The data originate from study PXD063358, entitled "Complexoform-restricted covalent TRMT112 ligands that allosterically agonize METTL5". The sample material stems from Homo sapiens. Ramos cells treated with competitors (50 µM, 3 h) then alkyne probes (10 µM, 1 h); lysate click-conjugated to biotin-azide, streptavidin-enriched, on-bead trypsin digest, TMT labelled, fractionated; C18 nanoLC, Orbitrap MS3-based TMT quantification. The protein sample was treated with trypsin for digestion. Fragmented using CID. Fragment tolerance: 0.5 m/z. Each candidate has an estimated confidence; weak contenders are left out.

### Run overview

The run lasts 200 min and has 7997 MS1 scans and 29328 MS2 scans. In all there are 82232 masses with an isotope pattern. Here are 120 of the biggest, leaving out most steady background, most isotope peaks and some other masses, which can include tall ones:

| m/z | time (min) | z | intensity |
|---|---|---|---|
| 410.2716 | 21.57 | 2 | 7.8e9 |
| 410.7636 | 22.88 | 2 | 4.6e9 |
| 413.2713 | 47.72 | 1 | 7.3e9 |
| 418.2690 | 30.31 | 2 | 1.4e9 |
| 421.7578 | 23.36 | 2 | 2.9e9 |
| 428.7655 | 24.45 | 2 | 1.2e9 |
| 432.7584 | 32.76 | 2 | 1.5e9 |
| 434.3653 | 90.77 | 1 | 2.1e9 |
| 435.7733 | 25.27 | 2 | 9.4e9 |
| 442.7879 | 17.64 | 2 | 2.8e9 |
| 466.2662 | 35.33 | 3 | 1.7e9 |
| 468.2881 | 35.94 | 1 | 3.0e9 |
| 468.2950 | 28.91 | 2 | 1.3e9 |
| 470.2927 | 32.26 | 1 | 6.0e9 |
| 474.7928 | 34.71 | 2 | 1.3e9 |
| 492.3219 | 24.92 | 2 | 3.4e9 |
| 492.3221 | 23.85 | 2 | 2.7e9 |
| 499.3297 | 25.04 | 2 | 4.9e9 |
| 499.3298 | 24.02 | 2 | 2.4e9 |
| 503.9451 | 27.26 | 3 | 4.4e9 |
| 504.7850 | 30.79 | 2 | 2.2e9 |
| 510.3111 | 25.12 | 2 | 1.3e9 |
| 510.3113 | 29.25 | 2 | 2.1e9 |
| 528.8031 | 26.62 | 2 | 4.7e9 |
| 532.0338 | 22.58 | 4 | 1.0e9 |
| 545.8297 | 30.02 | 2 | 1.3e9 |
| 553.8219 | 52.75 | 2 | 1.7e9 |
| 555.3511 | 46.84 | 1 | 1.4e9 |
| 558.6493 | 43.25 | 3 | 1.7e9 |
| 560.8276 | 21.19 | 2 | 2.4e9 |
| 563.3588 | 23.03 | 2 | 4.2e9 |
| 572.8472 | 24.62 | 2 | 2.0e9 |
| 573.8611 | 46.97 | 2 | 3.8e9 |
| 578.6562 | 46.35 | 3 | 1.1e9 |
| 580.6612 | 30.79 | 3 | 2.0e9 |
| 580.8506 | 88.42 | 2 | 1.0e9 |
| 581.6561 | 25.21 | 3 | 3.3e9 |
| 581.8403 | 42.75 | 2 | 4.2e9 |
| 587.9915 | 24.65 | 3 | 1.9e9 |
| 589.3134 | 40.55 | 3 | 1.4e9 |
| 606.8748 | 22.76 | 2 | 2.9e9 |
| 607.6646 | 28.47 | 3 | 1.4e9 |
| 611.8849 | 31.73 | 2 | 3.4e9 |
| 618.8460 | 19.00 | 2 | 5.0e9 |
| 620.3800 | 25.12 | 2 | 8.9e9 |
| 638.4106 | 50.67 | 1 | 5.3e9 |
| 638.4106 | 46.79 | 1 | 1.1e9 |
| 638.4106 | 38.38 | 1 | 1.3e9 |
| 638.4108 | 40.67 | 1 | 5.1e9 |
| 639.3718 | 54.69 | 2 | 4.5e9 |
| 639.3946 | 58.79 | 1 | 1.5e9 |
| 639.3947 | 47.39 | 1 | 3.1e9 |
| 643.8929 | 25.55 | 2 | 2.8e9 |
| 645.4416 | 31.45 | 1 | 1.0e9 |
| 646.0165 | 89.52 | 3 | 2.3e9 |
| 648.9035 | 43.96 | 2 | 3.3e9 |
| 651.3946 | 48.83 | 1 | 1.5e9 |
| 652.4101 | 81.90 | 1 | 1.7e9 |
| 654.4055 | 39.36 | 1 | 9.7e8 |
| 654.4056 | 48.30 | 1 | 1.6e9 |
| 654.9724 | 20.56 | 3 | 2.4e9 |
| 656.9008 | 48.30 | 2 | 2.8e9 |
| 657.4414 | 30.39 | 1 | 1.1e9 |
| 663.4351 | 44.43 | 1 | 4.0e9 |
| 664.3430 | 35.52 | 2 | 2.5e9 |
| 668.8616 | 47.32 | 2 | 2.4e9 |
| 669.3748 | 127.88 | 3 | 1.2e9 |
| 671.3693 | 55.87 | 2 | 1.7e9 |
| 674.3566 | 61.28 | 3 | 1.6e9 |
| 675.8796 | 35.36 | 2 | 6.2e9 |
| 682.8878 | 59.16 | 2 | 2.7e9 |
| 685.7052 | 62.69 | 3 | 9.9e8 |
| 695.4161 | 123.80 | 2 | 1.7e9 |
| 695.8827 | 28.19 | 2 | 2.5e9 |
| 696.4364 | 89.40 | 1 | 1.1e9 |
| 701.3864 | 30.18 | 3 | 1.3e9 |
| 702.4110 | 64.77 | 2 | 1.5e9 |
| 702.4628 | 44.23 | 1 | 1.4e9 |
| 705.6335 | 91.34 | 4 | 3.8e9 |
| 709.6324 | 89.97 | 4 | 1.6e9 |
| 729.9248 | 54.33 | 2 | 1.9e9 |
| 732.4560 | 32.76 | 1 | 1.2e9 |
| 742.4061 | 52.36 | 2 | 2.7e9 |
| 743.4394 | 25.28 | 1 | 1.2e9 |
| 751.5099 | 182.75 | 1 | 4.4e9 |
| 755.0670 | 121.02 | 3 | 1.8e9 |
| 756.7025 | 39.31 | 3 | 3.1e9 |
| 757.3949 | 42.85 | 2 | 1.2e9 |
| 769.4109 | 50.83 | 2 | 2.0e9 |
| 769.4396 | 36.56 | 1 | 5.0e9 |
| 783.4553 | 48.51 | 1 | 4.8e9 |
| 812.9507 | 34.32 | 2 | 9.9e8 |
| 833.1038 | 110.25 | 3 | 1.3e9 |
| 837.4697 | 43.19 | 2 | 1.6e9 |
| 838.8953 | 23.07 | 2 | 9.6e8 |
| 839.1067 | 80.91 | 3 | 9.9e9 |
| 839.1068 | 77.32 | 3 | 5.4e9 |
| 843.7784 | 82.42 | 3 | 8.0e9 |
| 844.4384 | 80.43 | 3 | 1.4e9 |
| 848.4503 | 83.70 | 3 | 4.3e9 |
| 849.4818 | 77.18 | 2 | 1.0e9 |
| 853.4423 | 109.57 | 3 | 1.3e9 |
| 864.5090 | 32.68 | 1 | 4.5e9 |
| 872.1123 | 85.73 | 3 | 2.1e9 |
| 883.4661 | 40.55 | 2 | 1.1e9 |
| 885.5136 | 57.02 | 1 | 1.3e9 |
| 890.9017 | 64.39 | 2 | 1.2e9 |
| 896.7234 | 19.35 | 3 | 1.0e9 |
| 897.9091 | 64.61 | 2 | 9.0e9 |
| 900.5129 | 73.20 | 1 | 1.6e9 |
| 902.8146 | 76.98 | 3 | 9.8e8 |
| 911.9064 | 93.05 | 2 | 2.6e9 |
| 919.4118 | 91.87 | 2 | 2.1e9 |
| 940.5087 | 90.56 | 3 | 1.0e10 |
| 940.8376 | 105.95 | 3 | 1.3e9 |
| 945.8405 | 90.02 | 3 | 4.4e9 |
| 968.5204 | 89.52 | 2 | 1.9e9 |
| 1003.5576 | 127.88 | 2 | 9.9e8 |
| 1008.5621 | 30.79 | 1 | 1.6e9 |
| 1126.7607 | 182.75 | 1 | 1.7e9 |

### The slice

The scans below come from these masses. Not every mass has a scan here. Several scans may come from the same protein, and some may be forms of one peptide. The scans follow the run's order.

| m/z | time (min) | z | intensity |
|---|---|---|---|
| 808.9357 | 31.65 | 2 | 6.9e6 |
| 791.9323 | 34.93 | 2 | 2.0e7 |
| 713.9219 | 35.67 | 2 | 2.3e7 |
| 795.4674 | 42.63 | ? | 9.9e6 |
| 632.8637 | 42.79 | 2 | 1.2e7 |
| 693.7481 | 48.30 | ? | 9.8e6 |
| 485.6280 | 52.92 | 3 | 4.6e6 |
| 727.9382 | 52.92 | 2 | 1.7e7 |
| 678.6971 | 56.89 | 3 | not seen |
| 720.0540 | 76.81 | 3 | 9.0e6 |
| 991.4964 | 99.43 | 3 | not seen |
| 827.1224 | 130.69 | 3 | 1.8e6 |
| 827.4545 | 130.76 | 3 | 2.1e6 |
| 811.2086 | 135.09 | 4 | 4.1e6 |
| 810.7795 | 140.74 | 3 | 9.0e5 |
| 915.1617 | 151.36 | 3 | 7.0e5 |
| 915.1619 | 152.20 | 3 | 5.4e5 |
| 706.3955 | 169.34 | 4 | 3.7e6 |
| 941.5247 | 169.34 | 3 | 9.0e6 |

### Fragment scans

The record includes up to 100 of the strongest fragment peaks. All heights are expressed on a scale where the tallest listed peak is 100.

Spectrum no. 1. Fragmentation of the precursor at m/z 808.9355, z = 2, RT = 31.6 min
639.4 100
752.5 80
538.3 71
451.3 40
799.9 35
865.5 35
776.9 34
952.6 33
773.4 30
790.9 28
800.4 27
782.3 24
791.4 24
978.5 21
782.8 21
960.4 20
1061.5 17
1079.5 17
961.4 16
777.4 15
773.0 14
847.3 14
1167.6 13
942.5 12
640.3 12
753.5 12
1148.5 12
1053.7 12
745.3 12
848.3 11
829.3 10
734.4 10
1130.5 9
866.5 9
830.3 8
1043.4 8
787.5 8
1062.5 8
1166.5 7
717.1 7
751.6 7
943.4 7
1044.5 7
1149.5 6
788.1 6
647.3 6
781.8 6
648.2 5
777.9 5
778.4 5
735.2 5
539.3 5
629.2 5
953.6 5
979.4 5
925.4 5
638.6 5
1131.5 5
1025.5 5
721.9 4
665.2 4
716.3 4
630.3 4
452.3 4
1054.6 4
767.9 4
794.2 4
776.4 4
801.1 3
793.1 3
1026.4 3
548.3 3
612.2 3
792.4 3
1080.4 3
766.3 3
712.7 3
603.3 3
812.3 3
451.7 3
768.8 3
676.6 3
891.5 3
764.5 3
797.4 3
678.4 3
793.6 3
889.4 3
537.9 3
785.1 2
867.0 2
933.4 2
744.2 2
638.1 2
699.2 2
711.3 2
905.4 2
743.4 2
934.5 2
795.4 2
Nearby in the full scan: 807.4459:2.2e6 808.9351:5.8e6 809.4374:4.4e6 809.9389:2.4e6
Assigned peaks:
mz,ion
639.4,y3
752.5,y4
538.3,y2
451.3,y1
799.9,precursor-18(2+)
865.5,y5
952.6,y6
978.5,b10
960.4,b10-18
1061.5,b11-18
1079.5,b11
847.3,b9-18
1167.6,y8
640.3,y3 M+1
753.5,y4 M+1
1148.5,b12-18
1053.7,y7
734.4,y4-18 or b8-18
866.5,y5 M+1
1166.5,b12
647.3,b7-18
539.3,y2 M+1
953.6,y6 M+1
979.4,b10 M+1
665.2,b7
1054.6,y7 M+1
1080.4,b11 M+1
Leading candidate: SSSSTNTSLLTSK[TMTpro] 0.99
From: CDKN2A-interacting protein (CDKN2AIP, Q9NXV6)

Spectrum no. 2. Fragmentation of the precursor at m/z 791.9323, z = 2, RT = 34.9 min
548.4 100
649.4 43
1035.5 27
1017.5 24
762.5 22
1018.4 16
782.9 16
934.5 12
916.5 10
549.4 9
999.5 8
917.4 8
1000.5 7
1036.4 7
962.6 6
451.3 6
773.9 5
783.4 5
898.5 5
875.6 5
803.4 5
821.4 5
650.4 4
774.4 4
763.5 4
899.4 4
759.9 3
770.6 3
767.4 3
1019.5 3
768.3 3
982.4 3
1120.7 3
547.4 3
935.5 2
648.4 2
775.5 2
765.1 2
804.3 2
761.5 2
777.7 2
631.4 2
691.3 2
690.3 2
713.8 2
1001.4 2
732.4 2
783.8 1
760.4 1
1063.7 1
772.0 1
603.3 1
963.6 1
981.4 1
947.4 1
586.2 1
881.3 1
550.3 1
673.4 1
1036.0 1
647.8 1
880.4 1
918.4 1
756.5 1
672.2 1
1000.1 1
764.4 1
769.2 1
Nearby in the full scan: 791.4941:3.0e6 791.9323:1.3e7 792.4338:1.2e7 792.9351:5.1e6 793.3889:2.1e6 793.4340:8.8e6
Assigned peaks:
mz,ion
548.4,y2
649.4,y3
1035.5,b11
1017.5,b11-18
762.5,y4
782.9,precursor-18(2+)
934.5,b10
916.5,b10-18
549.4,y2 M+1
962.6,y6
451.3,y1
875.6,y5
803.4,b9-18
821.4,b9
650.4,y3 M+1
763.5,y4 M+1
1120.7,y8
935.5,b10 M+1
963.6,y6 M+1
Leading candidate: NSSSSGTSLLTPK[TMTpro] 0.99
From: CDKN2A-interacting protein (CDKN2AIP, Q9NXV6)

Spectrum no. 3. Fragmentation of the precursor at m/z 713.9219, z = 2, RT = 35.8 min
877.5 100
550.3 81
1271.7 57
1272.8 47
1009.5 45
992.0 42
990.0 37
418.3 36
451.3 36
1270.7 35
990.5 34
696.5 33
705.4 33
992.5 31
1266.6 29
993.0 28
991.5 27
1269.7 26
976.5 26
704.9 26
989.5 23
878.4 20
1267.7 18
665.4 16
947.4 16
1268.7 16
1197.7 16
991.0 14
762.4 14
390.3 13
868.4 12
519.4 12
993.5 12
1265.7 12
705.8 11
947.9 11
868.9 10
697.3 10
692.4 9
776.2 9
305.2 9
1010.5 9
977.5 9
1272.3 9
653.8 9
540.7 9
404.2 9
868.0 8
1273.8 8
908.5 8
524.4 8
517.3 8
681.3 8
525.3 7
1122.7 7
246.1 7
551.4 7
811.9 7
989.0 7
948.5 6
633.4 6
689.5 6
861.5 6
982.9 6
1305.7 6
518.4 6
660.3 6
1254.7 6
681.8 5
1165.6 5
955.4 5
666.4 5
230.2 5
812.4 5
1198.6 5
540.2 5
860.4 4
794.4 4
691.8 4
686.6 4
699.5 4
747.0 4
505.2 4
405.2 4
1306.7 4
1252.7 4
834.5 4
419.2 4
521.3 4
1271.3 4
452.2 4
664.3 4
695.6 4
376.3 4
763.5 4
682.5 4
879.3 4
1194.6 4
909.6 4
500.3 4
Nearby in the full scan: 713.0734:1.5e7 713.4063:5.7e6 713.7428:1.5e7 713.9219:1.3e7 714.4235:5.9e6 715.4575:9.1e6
Assigned peaks:
mz,ion
877.5,b5
550.3,y2
1009.5,y6
418.3,b1
451.3,y1
705.4,precursor-18(2+)
992.5,y6-17
976.5,b6
878.4,b5 M+1
665.4,y3
762.4,b4
390.3,a1
519.4,b2
1010.5,y6 M+1
977.5,b6 M+1
908.5,y5
551.4,y2 M+1
633.4,b3
666.4,y3 M+1
860.4,b5-17
794.4,y4
505.2,y6(2+)
419.2,b1 M+1
452.2,y1 M+1
763.5,b4 M+1
909.6,y5 M+1
Leading candidate: [TMTpro]-LTNEDVK[TMTpro] 0.99
From: CDKN2A-interacting protein (CDKN2AIP, Q9NXV6)

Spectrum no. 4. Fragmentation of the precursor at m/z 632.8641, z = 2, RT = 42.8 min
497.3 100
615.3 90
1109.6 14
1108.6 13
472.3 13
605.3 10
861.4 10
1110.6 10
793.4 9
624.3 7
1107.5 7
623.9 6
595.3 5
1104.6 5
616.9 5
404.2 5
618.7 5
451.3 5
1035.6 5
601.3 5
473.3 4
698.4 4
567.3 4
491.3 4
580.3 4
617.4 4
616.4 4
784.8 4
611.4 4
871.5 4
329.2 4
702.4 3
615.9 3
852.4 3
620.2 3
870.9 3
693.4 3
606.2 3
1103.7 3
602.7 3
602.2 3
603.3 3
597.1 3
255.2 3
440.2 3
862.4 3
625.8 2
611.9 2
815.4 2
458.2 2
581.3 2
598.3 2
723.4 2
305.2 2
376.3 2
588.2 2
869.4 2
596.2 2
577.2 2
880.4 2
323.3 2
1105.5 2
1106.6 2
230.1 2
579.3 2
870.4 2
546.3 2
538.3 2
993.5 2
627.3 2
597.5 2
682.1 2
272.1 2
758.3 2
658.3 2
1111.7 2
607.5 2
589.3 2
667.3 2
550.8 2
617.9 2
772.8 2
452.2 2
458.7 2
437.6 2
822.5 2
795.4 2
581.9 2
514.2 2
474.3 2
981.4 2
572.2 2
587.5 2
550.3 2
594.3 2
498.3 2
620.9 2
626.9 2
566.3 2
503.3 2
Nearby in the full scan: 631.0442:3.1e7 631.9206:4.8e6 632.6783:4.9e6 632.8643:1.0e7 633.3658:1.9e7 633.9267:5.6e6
Assigned peaks:
mz,ion
472.3,y4
861.4,y7
793.4,b4
404.2,b1
601.3,y5
473.3,y4 M+1
698.4,y6
567.3,b2
852.4,a5
255.2,y2-17
376.3,a1
880.4,b5
993.5,b6
Leading candidate: [TMTpro]-VYPESIPR 0.90
From: RPA-related protein RADX (RADX, Q6NSI4)

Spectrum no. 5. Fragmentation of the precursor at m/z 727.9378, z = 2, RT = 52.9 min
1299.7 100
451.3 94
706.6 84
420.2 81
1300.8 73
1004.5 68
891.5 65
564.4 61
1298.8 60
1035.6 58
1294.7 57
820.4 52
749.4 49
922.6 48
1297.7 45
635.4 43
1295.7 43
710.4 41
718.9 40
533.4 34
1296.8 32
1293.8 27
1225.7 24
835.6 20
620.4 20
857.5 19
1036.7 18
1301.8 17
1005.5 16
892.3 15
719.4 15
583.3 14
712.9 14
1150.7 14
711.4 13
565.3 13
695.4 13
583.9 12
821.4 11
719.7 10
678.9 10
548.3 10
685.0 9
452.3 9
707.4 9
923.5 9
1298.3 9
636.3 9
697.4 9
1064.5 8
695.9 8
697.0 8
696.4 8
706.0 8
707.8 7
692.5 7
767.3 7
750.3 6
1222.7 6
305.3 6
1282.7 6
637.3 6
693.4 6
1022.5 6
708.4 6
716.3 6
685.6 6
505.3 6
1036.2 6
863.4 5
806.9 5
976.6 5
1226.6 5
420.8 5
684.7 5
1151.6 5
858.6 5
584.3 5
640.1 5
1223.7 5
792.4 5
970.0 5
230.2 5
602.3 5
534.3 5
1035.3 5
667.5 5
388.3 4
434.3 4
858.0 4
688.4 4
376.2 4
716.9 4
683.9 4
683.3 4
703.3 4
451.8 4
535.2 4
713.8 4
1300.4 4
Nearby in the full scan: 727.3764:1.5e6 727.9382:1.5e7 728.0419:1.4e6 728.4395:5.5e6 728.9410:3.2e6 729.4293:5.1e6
Assigned peaks:
mz,ion
451.3,y1
706.6,y4
420.2,b1
1004.5,b7
891.5,b6
564.4,y2
1035.6,y7
820.4,b5
749.4,b4
922.6,y6
635.4,y3
718.9,precursor-18(2+)
533.4,b2
835.6,y5
620.4,b3
1005.5,b7 M+1
892.3,b6 M+1
565.3,y2 M+1
821.4,b5 M+1
707.4,y4 M+1
923.5,y6 M+1
636.3,y3 M+1
750.3,b4 M+1
505.3,a2
976.6,a7
792.4,a5
602.3,b3-18
534.3,b2 M+1
434.3,y1-17
Leading candidate: [TMTpro]-DISEAALK[TMTpro] 0.99
From: Small ribosomal subunit protein mS39 (PTCD3, Q96EY7)

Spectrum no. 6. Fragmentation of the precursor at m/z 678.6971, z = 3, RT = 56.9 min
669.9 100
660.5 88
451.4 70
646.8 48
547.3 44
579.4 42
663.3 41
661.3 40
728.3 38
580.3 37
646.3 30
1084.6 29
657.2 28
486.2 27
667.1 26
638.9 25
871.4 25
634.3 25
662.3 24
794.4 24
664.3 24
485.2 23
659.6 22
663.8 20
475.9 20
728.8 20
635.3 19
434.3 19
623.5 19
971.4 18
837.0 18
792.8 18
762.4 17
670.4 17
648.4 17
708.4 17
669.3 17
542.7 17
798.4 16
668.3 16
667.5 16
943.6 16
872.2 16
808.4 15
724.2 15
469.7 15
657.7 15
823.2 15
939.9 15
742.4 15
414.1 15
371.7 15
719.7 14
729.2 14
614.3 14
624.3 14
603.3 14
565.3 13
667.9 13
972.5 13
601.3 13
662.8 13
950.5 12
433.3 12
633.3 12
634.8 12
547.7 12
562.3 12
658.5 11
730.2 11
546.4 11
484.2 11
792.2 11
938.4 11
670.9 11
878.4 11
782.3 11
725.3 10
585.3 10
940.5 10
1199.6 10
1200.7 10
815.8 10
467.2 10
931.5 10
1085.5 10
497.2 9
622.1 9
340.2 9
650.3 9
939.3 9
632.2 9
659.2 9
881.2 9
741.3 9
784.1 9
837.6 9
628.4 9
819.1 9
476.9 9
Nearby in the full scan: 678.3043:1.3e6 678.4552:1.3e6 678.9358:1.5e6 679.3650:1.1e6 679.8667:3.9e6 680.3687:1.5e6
Assigned peaks:
mz,ion
451.4,y1
579.4,y2
728.3,b10(2+)
1084.6,b7
663.8,b9(2+)
971.4,b6
708.4,y3
742.4,y10(2+)
972.5,b6 M+1
950.5,y5
1085.5,b7 M+1
Leading candidate: [TMTpro]-VM[Oxidation]SDFAINQEQK[TMTpro] 0.90
From: Small ribosomal subunit protein mS39 (PTCD3, Q96EY7)

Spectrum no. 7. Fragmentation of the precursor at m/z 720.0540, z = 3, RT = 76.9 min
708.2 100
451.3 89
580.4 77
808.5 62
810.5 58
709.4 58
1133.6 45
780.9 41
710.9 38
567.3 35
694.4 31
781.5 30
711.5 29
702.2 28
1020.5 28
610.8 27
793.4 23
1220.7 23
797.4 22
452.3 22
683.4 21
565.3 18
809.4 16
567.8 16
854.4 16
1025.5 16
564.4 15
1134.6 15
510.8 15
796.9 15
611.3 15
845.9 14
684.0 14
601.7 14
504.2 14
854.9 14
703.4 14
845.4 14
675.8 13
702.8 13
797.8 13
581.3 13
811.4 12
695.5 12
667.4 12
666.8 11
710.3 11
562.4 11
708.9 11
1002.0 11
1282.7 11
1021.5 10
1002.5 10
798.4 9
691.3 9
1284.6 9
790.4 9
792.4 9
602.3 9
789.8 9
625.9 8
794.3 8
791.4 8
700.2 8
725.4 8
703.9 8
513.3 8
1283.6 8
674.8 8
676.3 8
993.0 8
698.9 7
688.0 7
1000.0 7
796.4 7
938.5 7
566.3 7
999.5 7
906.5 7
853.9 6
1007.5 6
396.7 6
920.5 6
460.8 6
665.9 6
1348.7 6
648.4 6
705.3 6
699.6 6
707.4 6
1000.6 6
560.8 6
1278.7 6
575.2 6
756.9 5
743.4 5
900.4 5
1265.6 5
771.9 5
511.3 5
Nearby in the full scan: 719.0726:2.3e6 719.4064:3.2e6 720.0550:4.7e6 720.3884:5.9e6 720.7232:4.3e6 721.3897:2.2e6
Assigned peaks:
mz,ion
451.3,y1
580.4,y2
808.5,b4
810.5,y4
709.4,y3
1133.6,b7
780.9,b11-18(2+)
567.3,b7(2+)
694.4,b3
1020.5,b6
610.8,b8(2+)
793.4,y4-17
1220.7,b8
797.4,y11(2+)
565.3,b2
809.4,b4 M+1
1025.5,y6
1134.6,b7 M+1
510.8,b6(2+)
675.8,y9(2+)
581.3,y2 M+1
811.4,y4 M+1
695.5,b3 M+1
710.3,y3 M+1
562.4,y2-18
1021.5,b6 M+1
1002.5,b6-18
792.4,y4-18
789.8,b11(2+)
794.3,y4-17 M+1
725.4,b10(2+)
513.3,y6(2+)
674.8,b9(2+)
938.5,y5
566.3,b2 M+1
853.9,y12(2+)
1007.5,y6-18
920.5,y5-18
665.9,b9-18(2+)
1348.7,b9
Leading candidate: [TMTpro]-FLENPDLSQTEEK[TMTpro] 0.99
From: Ribosome assembly protein METTL17, mitochondrial (METTL17, Q9H7H0)

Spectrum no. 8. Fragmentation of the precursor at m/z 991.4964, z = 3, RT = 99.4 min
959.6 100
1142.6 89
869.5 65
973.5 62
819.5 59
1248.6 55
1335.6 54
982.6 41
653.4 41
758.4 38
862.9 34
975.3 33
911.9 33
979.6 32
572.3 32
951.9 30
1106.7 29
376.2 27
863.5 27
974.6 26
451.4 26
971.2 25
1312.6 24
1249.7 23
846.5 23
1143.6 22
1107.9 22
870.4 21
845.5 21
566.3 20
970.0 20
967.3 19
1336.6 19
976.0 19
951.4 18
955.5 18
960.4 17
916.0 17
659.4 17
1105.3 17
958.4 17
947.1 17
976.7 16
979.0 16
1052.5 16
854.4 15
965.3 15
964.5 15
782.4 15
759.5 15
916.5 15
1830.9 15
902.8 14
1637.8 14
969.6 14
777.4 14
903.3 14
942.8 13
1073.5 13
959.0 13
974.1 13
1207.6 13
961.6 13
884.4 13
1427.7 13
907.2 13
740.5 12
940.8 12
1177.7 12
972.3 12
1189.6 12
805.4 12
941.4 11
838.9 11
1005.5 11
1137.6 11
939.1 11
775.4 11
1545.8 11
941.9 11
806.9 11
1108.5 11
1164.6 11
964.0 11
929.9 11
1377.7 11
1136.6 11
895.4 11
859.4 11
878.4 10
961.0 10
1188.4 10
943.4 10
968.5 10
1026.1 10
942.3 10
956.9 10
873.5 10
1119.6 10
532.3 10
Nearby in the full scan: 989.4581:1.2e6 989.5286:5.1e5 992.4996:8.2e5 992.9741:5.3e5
Assigned peaks:
mz,ion
1142.6,y7
869.5,y5
819.5,y12(2+)
1248.6,b10
1335.6,b11
982.6,y6
653.4,y3
758.4,b5
862.9,y13(2+)
572.3,b3 or y7(2+)
376.2,b1
451.4,y1
1312.6,y9
1249.7,b10 M+1
1143.6,y7 M+1
870.4,y5 M+1
845.5,b6
566.3,y2
1336.6,b11 M+1
916.0,b16(2+)
659.4,b4 or b11-18(2+)
1052.5,b18(2+)
964.5,y6-18
782.4,y4
759.5,b5 M+1
1830.9,b16
1637.8,y12
1427.7,y10
740.5,b5-18
1545.8,b13
859.4,b15(2+)
1119.6,b9
Leading candidate: [TMTpro]-APVSVSC[Carbamidomethyl]GGESPLDGIC[Carbamidomethyl]LSESDK[TMTpro] 0.99
From: Transforming acidic coiled-coil-containing protein 1 (TACC1, O75410)

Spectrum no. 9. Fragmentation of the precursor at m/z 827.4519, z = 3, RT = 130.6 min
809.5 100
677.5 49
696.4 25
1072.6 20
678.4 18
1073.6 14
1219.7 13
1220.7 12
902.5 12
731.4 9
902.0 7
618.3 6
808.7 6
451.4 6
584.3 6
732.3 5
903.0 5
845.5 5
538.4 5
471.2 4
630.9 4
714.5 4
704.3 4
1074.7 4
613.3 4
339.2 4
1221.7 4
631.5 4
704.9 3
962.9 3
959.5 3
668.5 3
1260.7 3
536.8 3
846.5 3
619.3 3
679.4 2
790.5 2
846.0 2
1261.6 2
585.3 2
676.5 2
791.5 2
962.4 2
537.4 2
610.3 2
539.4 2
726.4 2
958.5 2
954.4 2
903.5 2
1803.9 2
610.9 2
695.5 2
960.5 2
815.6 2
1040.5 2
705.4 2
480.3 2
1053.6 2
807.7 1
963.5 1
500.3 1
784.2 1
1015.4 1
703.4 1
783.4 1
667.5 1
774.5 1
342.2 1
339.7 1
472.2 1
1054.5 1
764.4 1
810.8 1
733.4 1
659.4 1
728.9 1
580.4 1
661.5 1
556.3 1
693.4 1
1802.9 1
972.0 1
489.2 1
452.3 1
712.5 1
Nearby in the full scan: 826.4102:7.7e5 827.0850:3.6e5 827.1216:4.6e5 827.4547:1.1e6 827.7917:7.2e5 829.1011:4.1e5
Assigned peaks:
mz,ion
677.5,y3
678.4,y3 M+1
902.5,b14(2+) or y5-17
451.4,y1
630.9,y8(2+)
704.3,y9(2+)
339.2,y3(2+)
1260.7,y8
790.5,y4
846.0,b13(2+)
1261.6,y8 M+1
537.4,b8(2+)
452.3,y1 M+1
Leading candidate: [TMTpro]-LQ[Deamidated]DLAGGIFPEDEIPEK[TMTpro] 0.20; else [TMTpro]-LQDLAGGIFPEDEIPEK[TMTpro] selected as M+1 0.15; else another sequence or form 0.65
From: Ribosomal RNA processing protein 1 homolog A (RRP1, P56182), if the peptide is right

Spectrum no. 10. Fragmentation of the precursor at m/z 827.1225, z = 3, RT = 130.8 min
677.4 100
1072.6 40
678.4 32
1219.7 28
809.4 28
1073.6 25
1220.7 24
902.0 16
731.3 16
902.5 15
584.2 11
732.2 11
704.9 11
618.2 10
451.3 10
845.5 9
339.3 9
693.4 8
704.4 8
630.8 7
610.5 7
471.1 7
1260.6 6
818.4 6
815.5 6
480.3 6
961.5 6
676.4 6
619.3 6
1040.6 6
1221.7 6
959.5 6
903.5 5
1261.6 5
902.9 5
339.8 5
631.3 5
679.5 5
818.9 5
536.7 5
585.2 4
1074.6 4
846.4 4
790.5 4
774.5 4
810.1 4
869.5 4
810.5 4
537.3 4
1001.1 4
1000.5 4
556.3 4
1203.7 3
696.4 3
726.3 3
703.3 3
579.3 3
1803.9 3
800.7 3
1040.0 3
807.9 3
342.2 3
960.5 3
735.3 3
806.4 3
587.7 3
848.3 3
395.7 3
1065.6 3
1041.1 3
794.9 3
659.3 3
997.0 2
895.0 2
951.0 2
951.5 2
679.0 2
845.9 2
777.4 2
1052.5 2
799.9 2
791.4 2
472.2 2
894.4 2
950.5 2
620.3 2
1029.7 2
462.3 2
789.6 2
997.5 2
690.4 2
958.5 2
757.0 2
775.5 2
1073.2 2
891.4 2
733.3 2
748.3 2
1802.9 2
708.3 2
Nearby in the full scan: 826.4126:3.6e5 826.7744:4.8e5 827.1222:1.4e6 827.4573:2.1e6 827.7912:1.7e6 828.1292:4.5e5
Assigned peaks:
mz,ion
677.4,y3
1072.6,b8
678.4,y3 M+1
1219.7,b9
809.4,y12-17(2+) or y12-18(2+)
1220.7,b9 M+1
902.0,b14(2+)
451.3,y1
845.5,b5 or b13(2+)
339.3,y3(2+)
704.4,y9(2+)
630.8,y8(2+)
610.5,b9(2+)
1260.6,y8
959.5,b7
1261.6,y8 M+1
790.5,y4
774.5,b4
960.5,b7 M+1
395.7,y4(2+)
791.4,y4 M+1
950.5,b15(2+)
789.6,y11(2+)
775.5,b4 M+1
1802.9,b14
Leading candidate: [TMTpro]-LQDLAGGIFPEDEIPEK[TMTpro] 0.99
From: Ribosomal RNA processing protein 1 homolog A (RRP1, P56182)

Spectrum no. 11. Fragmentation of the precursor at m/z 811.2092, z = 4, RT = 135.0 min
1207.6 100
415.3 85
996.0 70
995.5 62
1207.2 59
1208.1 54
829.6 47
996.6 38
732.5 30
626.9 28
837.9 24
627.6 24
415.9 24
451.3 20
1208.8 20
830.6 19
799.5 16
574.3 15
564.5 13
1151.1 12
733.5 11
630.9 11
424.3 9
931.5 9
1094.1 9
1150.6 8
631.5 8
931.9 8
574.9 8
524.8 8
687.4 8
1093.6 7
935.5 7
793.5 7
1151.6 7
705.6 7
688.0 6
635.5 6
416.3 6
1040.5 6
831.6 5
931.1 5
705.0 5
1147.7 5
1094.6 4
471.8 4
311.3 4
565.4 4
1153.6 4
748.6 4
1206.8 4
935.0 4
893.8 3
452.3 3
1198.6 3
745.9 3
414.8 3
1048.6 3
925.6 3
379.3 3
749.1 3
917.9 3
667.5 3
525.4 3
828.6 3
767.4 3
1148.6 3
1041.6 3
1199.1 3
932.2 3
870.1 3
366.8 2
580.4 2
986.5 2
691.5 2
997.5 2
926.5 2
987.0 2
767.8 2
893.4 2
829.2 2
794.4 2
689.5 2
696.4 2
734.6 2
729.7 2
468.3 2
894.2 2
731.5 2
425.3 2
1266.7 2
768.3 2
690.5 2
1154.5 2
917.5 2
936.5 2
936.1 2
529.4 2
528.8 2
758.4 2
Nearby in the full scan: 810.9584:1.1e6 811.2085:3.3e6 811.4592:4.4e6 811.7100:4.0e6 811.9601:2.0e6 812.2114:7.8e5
Assigned peaks:
mz,ion
1207.6,b19(2+)
415.3,y5(2+)
996.0,b15(2+)
829.6,y5
732.5,y4
626.9,y9(2+)
451.3,y1
830.6,y5 M+1
574.3,b8(2+)
564.5,y2
1151.1,b18(2+)
733.5,y4 M+1
630.9,b9(2+)
1094.1,b17(2+)
931.9,y22(3+)
935.5,b6
635.5,y3
1147.7,b8
565.4,y2 M+1
452.3,y1 M+1
1048.6,b7
1148.6,b8 M+1
691.5,b4
Leading candidate: [TMTpro]-GSEIEDLVLLDEESRPVNLPPALK[TMTpro] 0.99
From: CDKN2A-interacting protein (CDKN2AIP, Q9NXV6)

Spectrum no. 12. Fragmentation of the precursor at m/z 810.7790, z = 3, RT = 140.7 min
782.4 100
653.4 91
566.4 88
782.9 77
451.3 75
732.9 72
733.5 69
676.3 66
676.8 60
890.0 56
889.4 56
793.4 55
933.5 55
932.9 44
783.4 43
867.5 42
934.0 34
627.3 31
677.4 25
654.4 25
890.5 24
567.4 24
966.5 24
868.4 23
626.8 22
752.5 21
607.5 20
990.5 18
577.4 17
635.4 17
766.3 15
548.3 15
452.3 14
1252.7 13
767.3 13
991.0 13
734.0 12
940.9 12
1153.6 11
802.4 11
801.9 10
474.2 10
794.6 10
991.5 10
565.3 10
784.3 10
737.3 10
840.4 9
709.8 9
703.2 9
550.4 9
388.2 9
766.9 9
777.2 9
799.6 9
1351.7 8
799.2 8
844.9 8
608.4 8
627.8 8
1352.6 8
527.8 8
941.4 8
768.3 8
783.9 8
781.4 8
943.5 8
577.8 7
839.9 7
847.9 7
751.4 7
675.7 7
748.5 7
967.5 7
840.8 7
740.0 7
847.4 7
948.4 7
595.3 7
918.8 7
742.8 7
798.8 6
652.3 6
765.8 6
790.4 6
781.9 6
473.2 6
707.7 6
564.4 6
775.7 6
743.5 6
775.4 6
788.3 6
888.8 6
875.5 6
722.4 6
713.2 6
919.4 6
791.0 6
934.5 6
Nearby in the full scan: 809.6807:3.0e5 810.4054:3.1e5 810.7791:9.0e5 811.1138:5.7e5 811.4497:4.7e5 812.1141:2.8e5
Assigned peaks:
mz,ion
782.4,b12(2+)
653.4,y3
566.4,y2
451.3,y1
732.9,b11(2+)
676.3,b10(2+)
890.0,b14(2+)
933.5,b15(2+)
867.5,y5
627.3,b9(2+)
654.4,y3 M+1
567.4,y2 M+1
966.5,y6
868.4,y5 M+1
752.5,y4
990.5,b16(2+)
577.4,b8(2+)
635.4,y3-18
452.3,y1 M+1
1252.7,b9
1153.6,b8
737.3,b4-18
1351.7,b10
1352.6,b10 M+1
941.4,b6
967.5,y6 M+1
Leading candidate: [TMTpro]-SM[Oxidation]ESADLVVVLVDVSDK[TMTpro] 0.99
From: GTPase Era, mitochondrial (ERAL1, O75616)

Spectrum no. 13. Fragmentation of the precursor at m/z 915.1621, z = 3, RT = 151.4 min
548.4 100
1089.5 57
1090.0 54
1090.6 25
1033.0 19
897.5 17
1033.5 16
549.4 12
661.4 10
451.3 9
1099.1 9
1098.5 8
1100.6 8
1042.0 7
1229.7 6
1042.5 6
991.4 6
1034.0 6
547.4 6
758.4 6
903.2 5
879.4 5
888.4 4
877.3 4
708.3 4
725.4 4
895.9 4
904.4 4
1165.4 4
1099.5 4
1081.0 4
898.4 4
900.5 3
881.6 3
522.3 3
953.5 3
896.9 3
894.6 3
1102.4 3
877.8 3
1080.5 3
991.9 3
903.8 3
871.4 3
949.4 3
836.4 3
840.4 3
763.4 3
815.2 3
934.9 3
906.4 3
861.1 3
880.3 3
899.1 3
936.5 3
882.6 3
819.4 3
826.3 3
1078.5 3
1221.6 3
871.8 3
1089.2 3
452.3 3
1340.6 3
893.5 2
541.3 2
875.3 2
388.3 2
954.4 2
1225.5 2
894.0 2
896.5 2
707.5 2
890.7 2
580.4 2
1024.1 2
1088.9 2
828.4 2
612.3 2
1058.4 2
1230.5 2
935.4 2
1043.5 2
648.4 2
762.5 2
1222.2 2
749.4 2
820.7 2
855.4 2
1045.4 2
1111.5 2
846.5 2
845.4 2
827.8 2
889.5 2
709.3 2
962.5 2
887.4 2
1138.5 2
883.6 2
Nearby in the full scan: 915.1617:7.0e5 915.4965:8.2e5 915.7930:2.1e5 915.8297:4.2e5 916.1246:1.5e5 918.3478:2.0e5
Assigned peaks:
mz,ion
548.4,y2
1089.5,y7
1033.0,b19-18(2+)
549.4,y2 M+1
661.4,y3
451.3,y1
1099.1,b20(2+)
1100.6,b10
1229.7,b11
725.4,b7
953.5,b9
840.4,b8
452.3,y1 M+1
541.3,b5
954.4,b9 M+1
612.3,b6
1230.5,b11 M+1
762.5,y4
Leading candidate: NLEALALDLM[Oxidation]EPEQAVDLTLPK[TMTpro] 0.99
From: X-ray repair cross-complementing protein 6 (XRCC6, P12956)

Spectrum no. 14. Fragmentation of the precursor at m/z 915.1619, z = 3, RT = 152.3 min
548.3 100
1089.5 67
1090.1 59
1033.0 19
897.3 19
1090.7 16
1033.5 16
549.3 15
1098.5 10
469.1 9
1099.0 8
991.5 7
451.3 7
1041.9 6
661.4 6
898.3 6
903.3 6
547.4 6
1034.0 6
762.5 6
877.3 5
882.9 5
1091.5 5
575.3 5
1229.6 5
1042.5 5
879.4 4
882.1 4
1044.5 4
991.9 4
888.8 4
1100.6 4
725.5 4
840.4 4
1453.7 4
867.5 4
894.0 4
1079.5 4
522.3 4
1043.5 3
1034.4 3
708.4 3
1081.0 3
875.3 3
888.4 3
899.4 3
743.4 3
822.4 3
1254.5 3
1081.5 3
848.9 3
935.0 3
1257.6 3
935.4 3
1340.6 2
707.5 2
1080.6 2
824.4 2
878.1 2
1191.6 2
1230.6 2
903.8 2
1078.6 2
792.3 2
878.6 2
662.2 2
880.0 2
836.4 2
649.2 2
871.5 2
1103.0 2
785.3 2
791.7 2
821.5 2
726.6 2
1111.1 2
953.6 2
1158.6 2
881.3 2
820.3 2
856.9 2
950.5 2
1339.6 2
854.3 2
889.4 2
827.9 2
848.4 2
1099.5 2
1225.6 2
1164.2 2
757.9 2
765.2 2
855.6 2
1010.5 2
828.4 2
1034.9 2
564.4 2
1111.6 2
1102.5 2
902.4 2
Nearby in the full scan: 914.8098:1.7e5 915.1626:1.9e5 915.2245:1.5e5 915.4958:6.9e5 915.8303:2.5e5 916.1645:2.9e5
Same precursor as scan 13. The peaks in common include that scan's b8, b9, b10, b11, y1, y2, y3 and y4.
Assigned peaks:
mz,ion
548.3,y2
1089.5,y7 or b20-18(2+)
1033.0,b19-18(2+)
549.3,y2 M+1
1098.5,b20(2+)
451.3,y1
661.4,y3
762.5,y4
1229.6,b11
1100.6,b10
725.5,b7
840.4,b8
708.4,b7-17
935.0,b17(2+)
1230.6,b11 M+1
726.6,b7 M+1
953.6,b9
1158.6,y18(2+)
Leading candidate: NLEALALDLM[Oxidation]EPEQAVDLTLPK[TMTpro] 0.99
From: X-ray repair cross-complementing protein 6 (XRCC6, P12956)

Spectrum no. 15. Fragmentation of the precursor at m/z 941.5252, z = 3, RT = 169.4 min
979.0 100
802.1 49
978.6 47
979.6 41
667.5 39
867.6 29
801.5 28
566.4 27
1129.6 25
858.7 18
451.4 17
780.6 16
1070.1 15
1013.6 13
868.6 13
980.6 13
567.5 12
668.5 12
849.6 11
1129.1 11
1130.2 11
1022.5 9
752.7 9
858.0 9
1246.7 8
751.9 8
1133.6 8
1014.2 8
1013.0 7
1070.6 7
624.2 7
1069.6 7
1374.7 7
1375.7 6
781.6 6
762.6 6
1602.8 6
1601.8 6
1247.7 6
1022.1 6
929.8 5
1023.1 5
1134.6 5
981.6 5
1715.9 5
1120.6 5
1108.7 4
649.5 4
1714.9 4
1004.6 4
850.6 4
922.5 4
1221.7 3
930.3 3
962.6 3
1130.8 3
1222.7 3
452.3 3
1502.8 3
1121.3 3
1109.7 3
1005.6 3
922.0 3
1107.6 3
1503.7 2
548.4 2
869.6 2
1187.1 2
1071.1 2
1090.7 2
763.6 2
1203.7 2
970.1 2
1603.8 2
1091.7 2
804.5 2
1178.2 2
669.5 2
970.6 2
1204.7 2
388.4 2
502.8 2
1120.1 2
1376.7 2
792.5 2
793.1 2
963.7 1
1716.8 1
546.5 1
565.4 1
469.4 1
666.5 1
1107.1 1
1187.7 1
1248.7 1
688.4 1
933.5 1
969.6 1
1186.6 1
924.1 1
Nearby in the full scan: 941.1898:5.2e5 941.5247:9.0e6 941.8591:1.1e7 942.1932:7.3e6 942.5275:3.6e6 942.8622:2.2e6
Assigned peaks:
mz,ion
978.6,b14(2+)
667.5,y3
867.6,y5
801.5,b11(2+)
566.4,y2
451.4,y1
780.6,y4
1070.1,b16-18(2+) or b16-17(2+)
868.6,y5 M+1
567.5,y2 M+1
668.5,y3 M+1
849.6,y5-18
1129.1,b17(2+)
1022.5,b15(2+)
858.0,b12(2+)
1246.7,b8
751.9,b10(2+)
1133.6,b7
1374.7,b9
1375.7,b9 M+1
781.6,y4 M+1
762.6,y4-18
1602.8,b11 M+1
1601.8,b11
1247.7,b8 M+1
1134.6,b7 M+1
1715.9,b12 M+1
1108.7,y7
649.5,y3-18
1714.9,b12
1004.6,b6
1221.7,y8
962.6,y6-18
1222.7,y8 M+1
452.3,y1 M+1
1502.8,b10
1109.7,y7 M+1
1005.6,b6 M+1
922.0,b13(2+)
1503.7,b10 M+1
548.4,y2-18
1090.7,y7-18
804.5,b4
963.7,y6-18 M+1
546.5,b2
933.5,b5
Leading candidate: [TMTpro]-LQEEEAELQQVLQLSLTDK[TMTpro] 0.99
From: Ankyrin repeat domain-containing protein 13A (ANKRD13A, Q8IZ07)

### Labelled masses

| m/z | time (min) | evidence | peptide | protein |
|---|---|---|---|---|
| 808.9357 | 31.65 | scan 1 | SSSSTNTSLLTSK[TMTpro] | CDKN2AIP |
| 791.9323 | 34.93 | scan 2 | NSSSSGTSLLTPK[TMTpro] | CDKN2AIP |
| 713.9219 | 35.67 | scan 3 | [TMTpro]-LTNEDVK[TMTpro] | CDKN2AIP |
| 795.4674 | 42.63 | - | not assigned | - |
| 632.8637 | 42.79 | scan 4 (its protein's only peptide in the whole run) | [TMTpro]-VYPESIPR | RADX (rests on one peptide) |
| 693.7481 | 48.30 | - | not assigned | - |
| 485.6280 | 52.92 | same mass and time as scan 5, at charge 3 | [TMTpro]-DISEAALK[TMTpro] | PTCD3 |
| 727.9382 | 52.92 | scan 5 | [TMTpro]-DISEAALK[TMTpro] | PTCD3 |
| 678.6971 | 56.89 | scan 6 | [TMTpro]-VM[Oxidation]SDFAINQEQK[TMTpro] | PTCD3 |
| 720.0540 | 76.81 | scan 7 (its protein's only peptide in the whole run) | [TMTpro]-FLENPDLSQTEEK[TMTpro] | METTL17 (rests on one peptide) |
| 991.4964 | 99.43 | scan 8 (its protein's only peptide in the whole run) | [TMTpro]-APVSVSC[Carbamidomethyl]GGESPLDGIC[Carbamidomethyl]LSESDK[TMTpro] | TACC1 (rests on one peptide) |
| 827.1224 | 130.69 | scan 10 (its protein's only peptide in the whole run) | [TMTpro]-LQDLAGGIFPEDEIPEK[TMTpro] | RRP1 (rests on one peptide) |
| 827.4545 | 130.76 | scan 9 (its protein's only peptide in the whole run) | [TMTpro]-LQ[Deamidated]DLAGGIFPEDEIPEK[TMTpro] (only a guess) | RRP1, if the peptide is right (rests on one peptide) |
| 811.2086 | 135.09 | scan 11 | [TMTpro]-GSEIEDLVLLDEESRPVNLPPALK[TMTpro] | CDKN2AIP |
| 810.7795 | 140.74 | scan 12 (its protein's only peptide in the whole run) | [TMTpro]-SM[Oxidation]ESADLVVVLVDVSDK[TMTpro] | ERAL1 (rests on one peptide) |
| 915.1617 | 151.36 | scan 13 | NLEALALDLM[Oxidation]EPEQAVDLTLPK[TMTpro] | XRCC6 |
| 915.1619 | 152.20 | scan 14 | NLEALALDLM[Oxidation]EPEQAVDLTLPK[TMTpro] | XRCC6 |
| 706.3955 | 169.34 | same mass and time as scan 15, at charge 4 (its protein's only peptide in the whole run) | [TMTpro]-LQEEEAELQQVLQLSLTDK[TMTpro] | ANKRD13A (rests on one peptide) |
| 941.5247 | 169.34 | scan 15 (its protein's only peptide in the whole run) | [TMTpro]-LQEEEAELQQVLQLSLTDK[TMTpro] | ANKRD13A (rests on one peptide) |

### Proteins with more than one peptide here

- Scans 1, 2, 3 and 11: 4 peptides of CDKN2A-interacting protein (CDKN2AIP, Q9NXV6). These scans cover residues 336-361, 428-434 and 551-574 of its 580 residues.
- Scans 5 and 6: 2 peptides of Small ribosomal subunit protein mS39 (PTCD3, Q96EY7). These scans cover residues 151-158 and 649-660 of its 689 residues.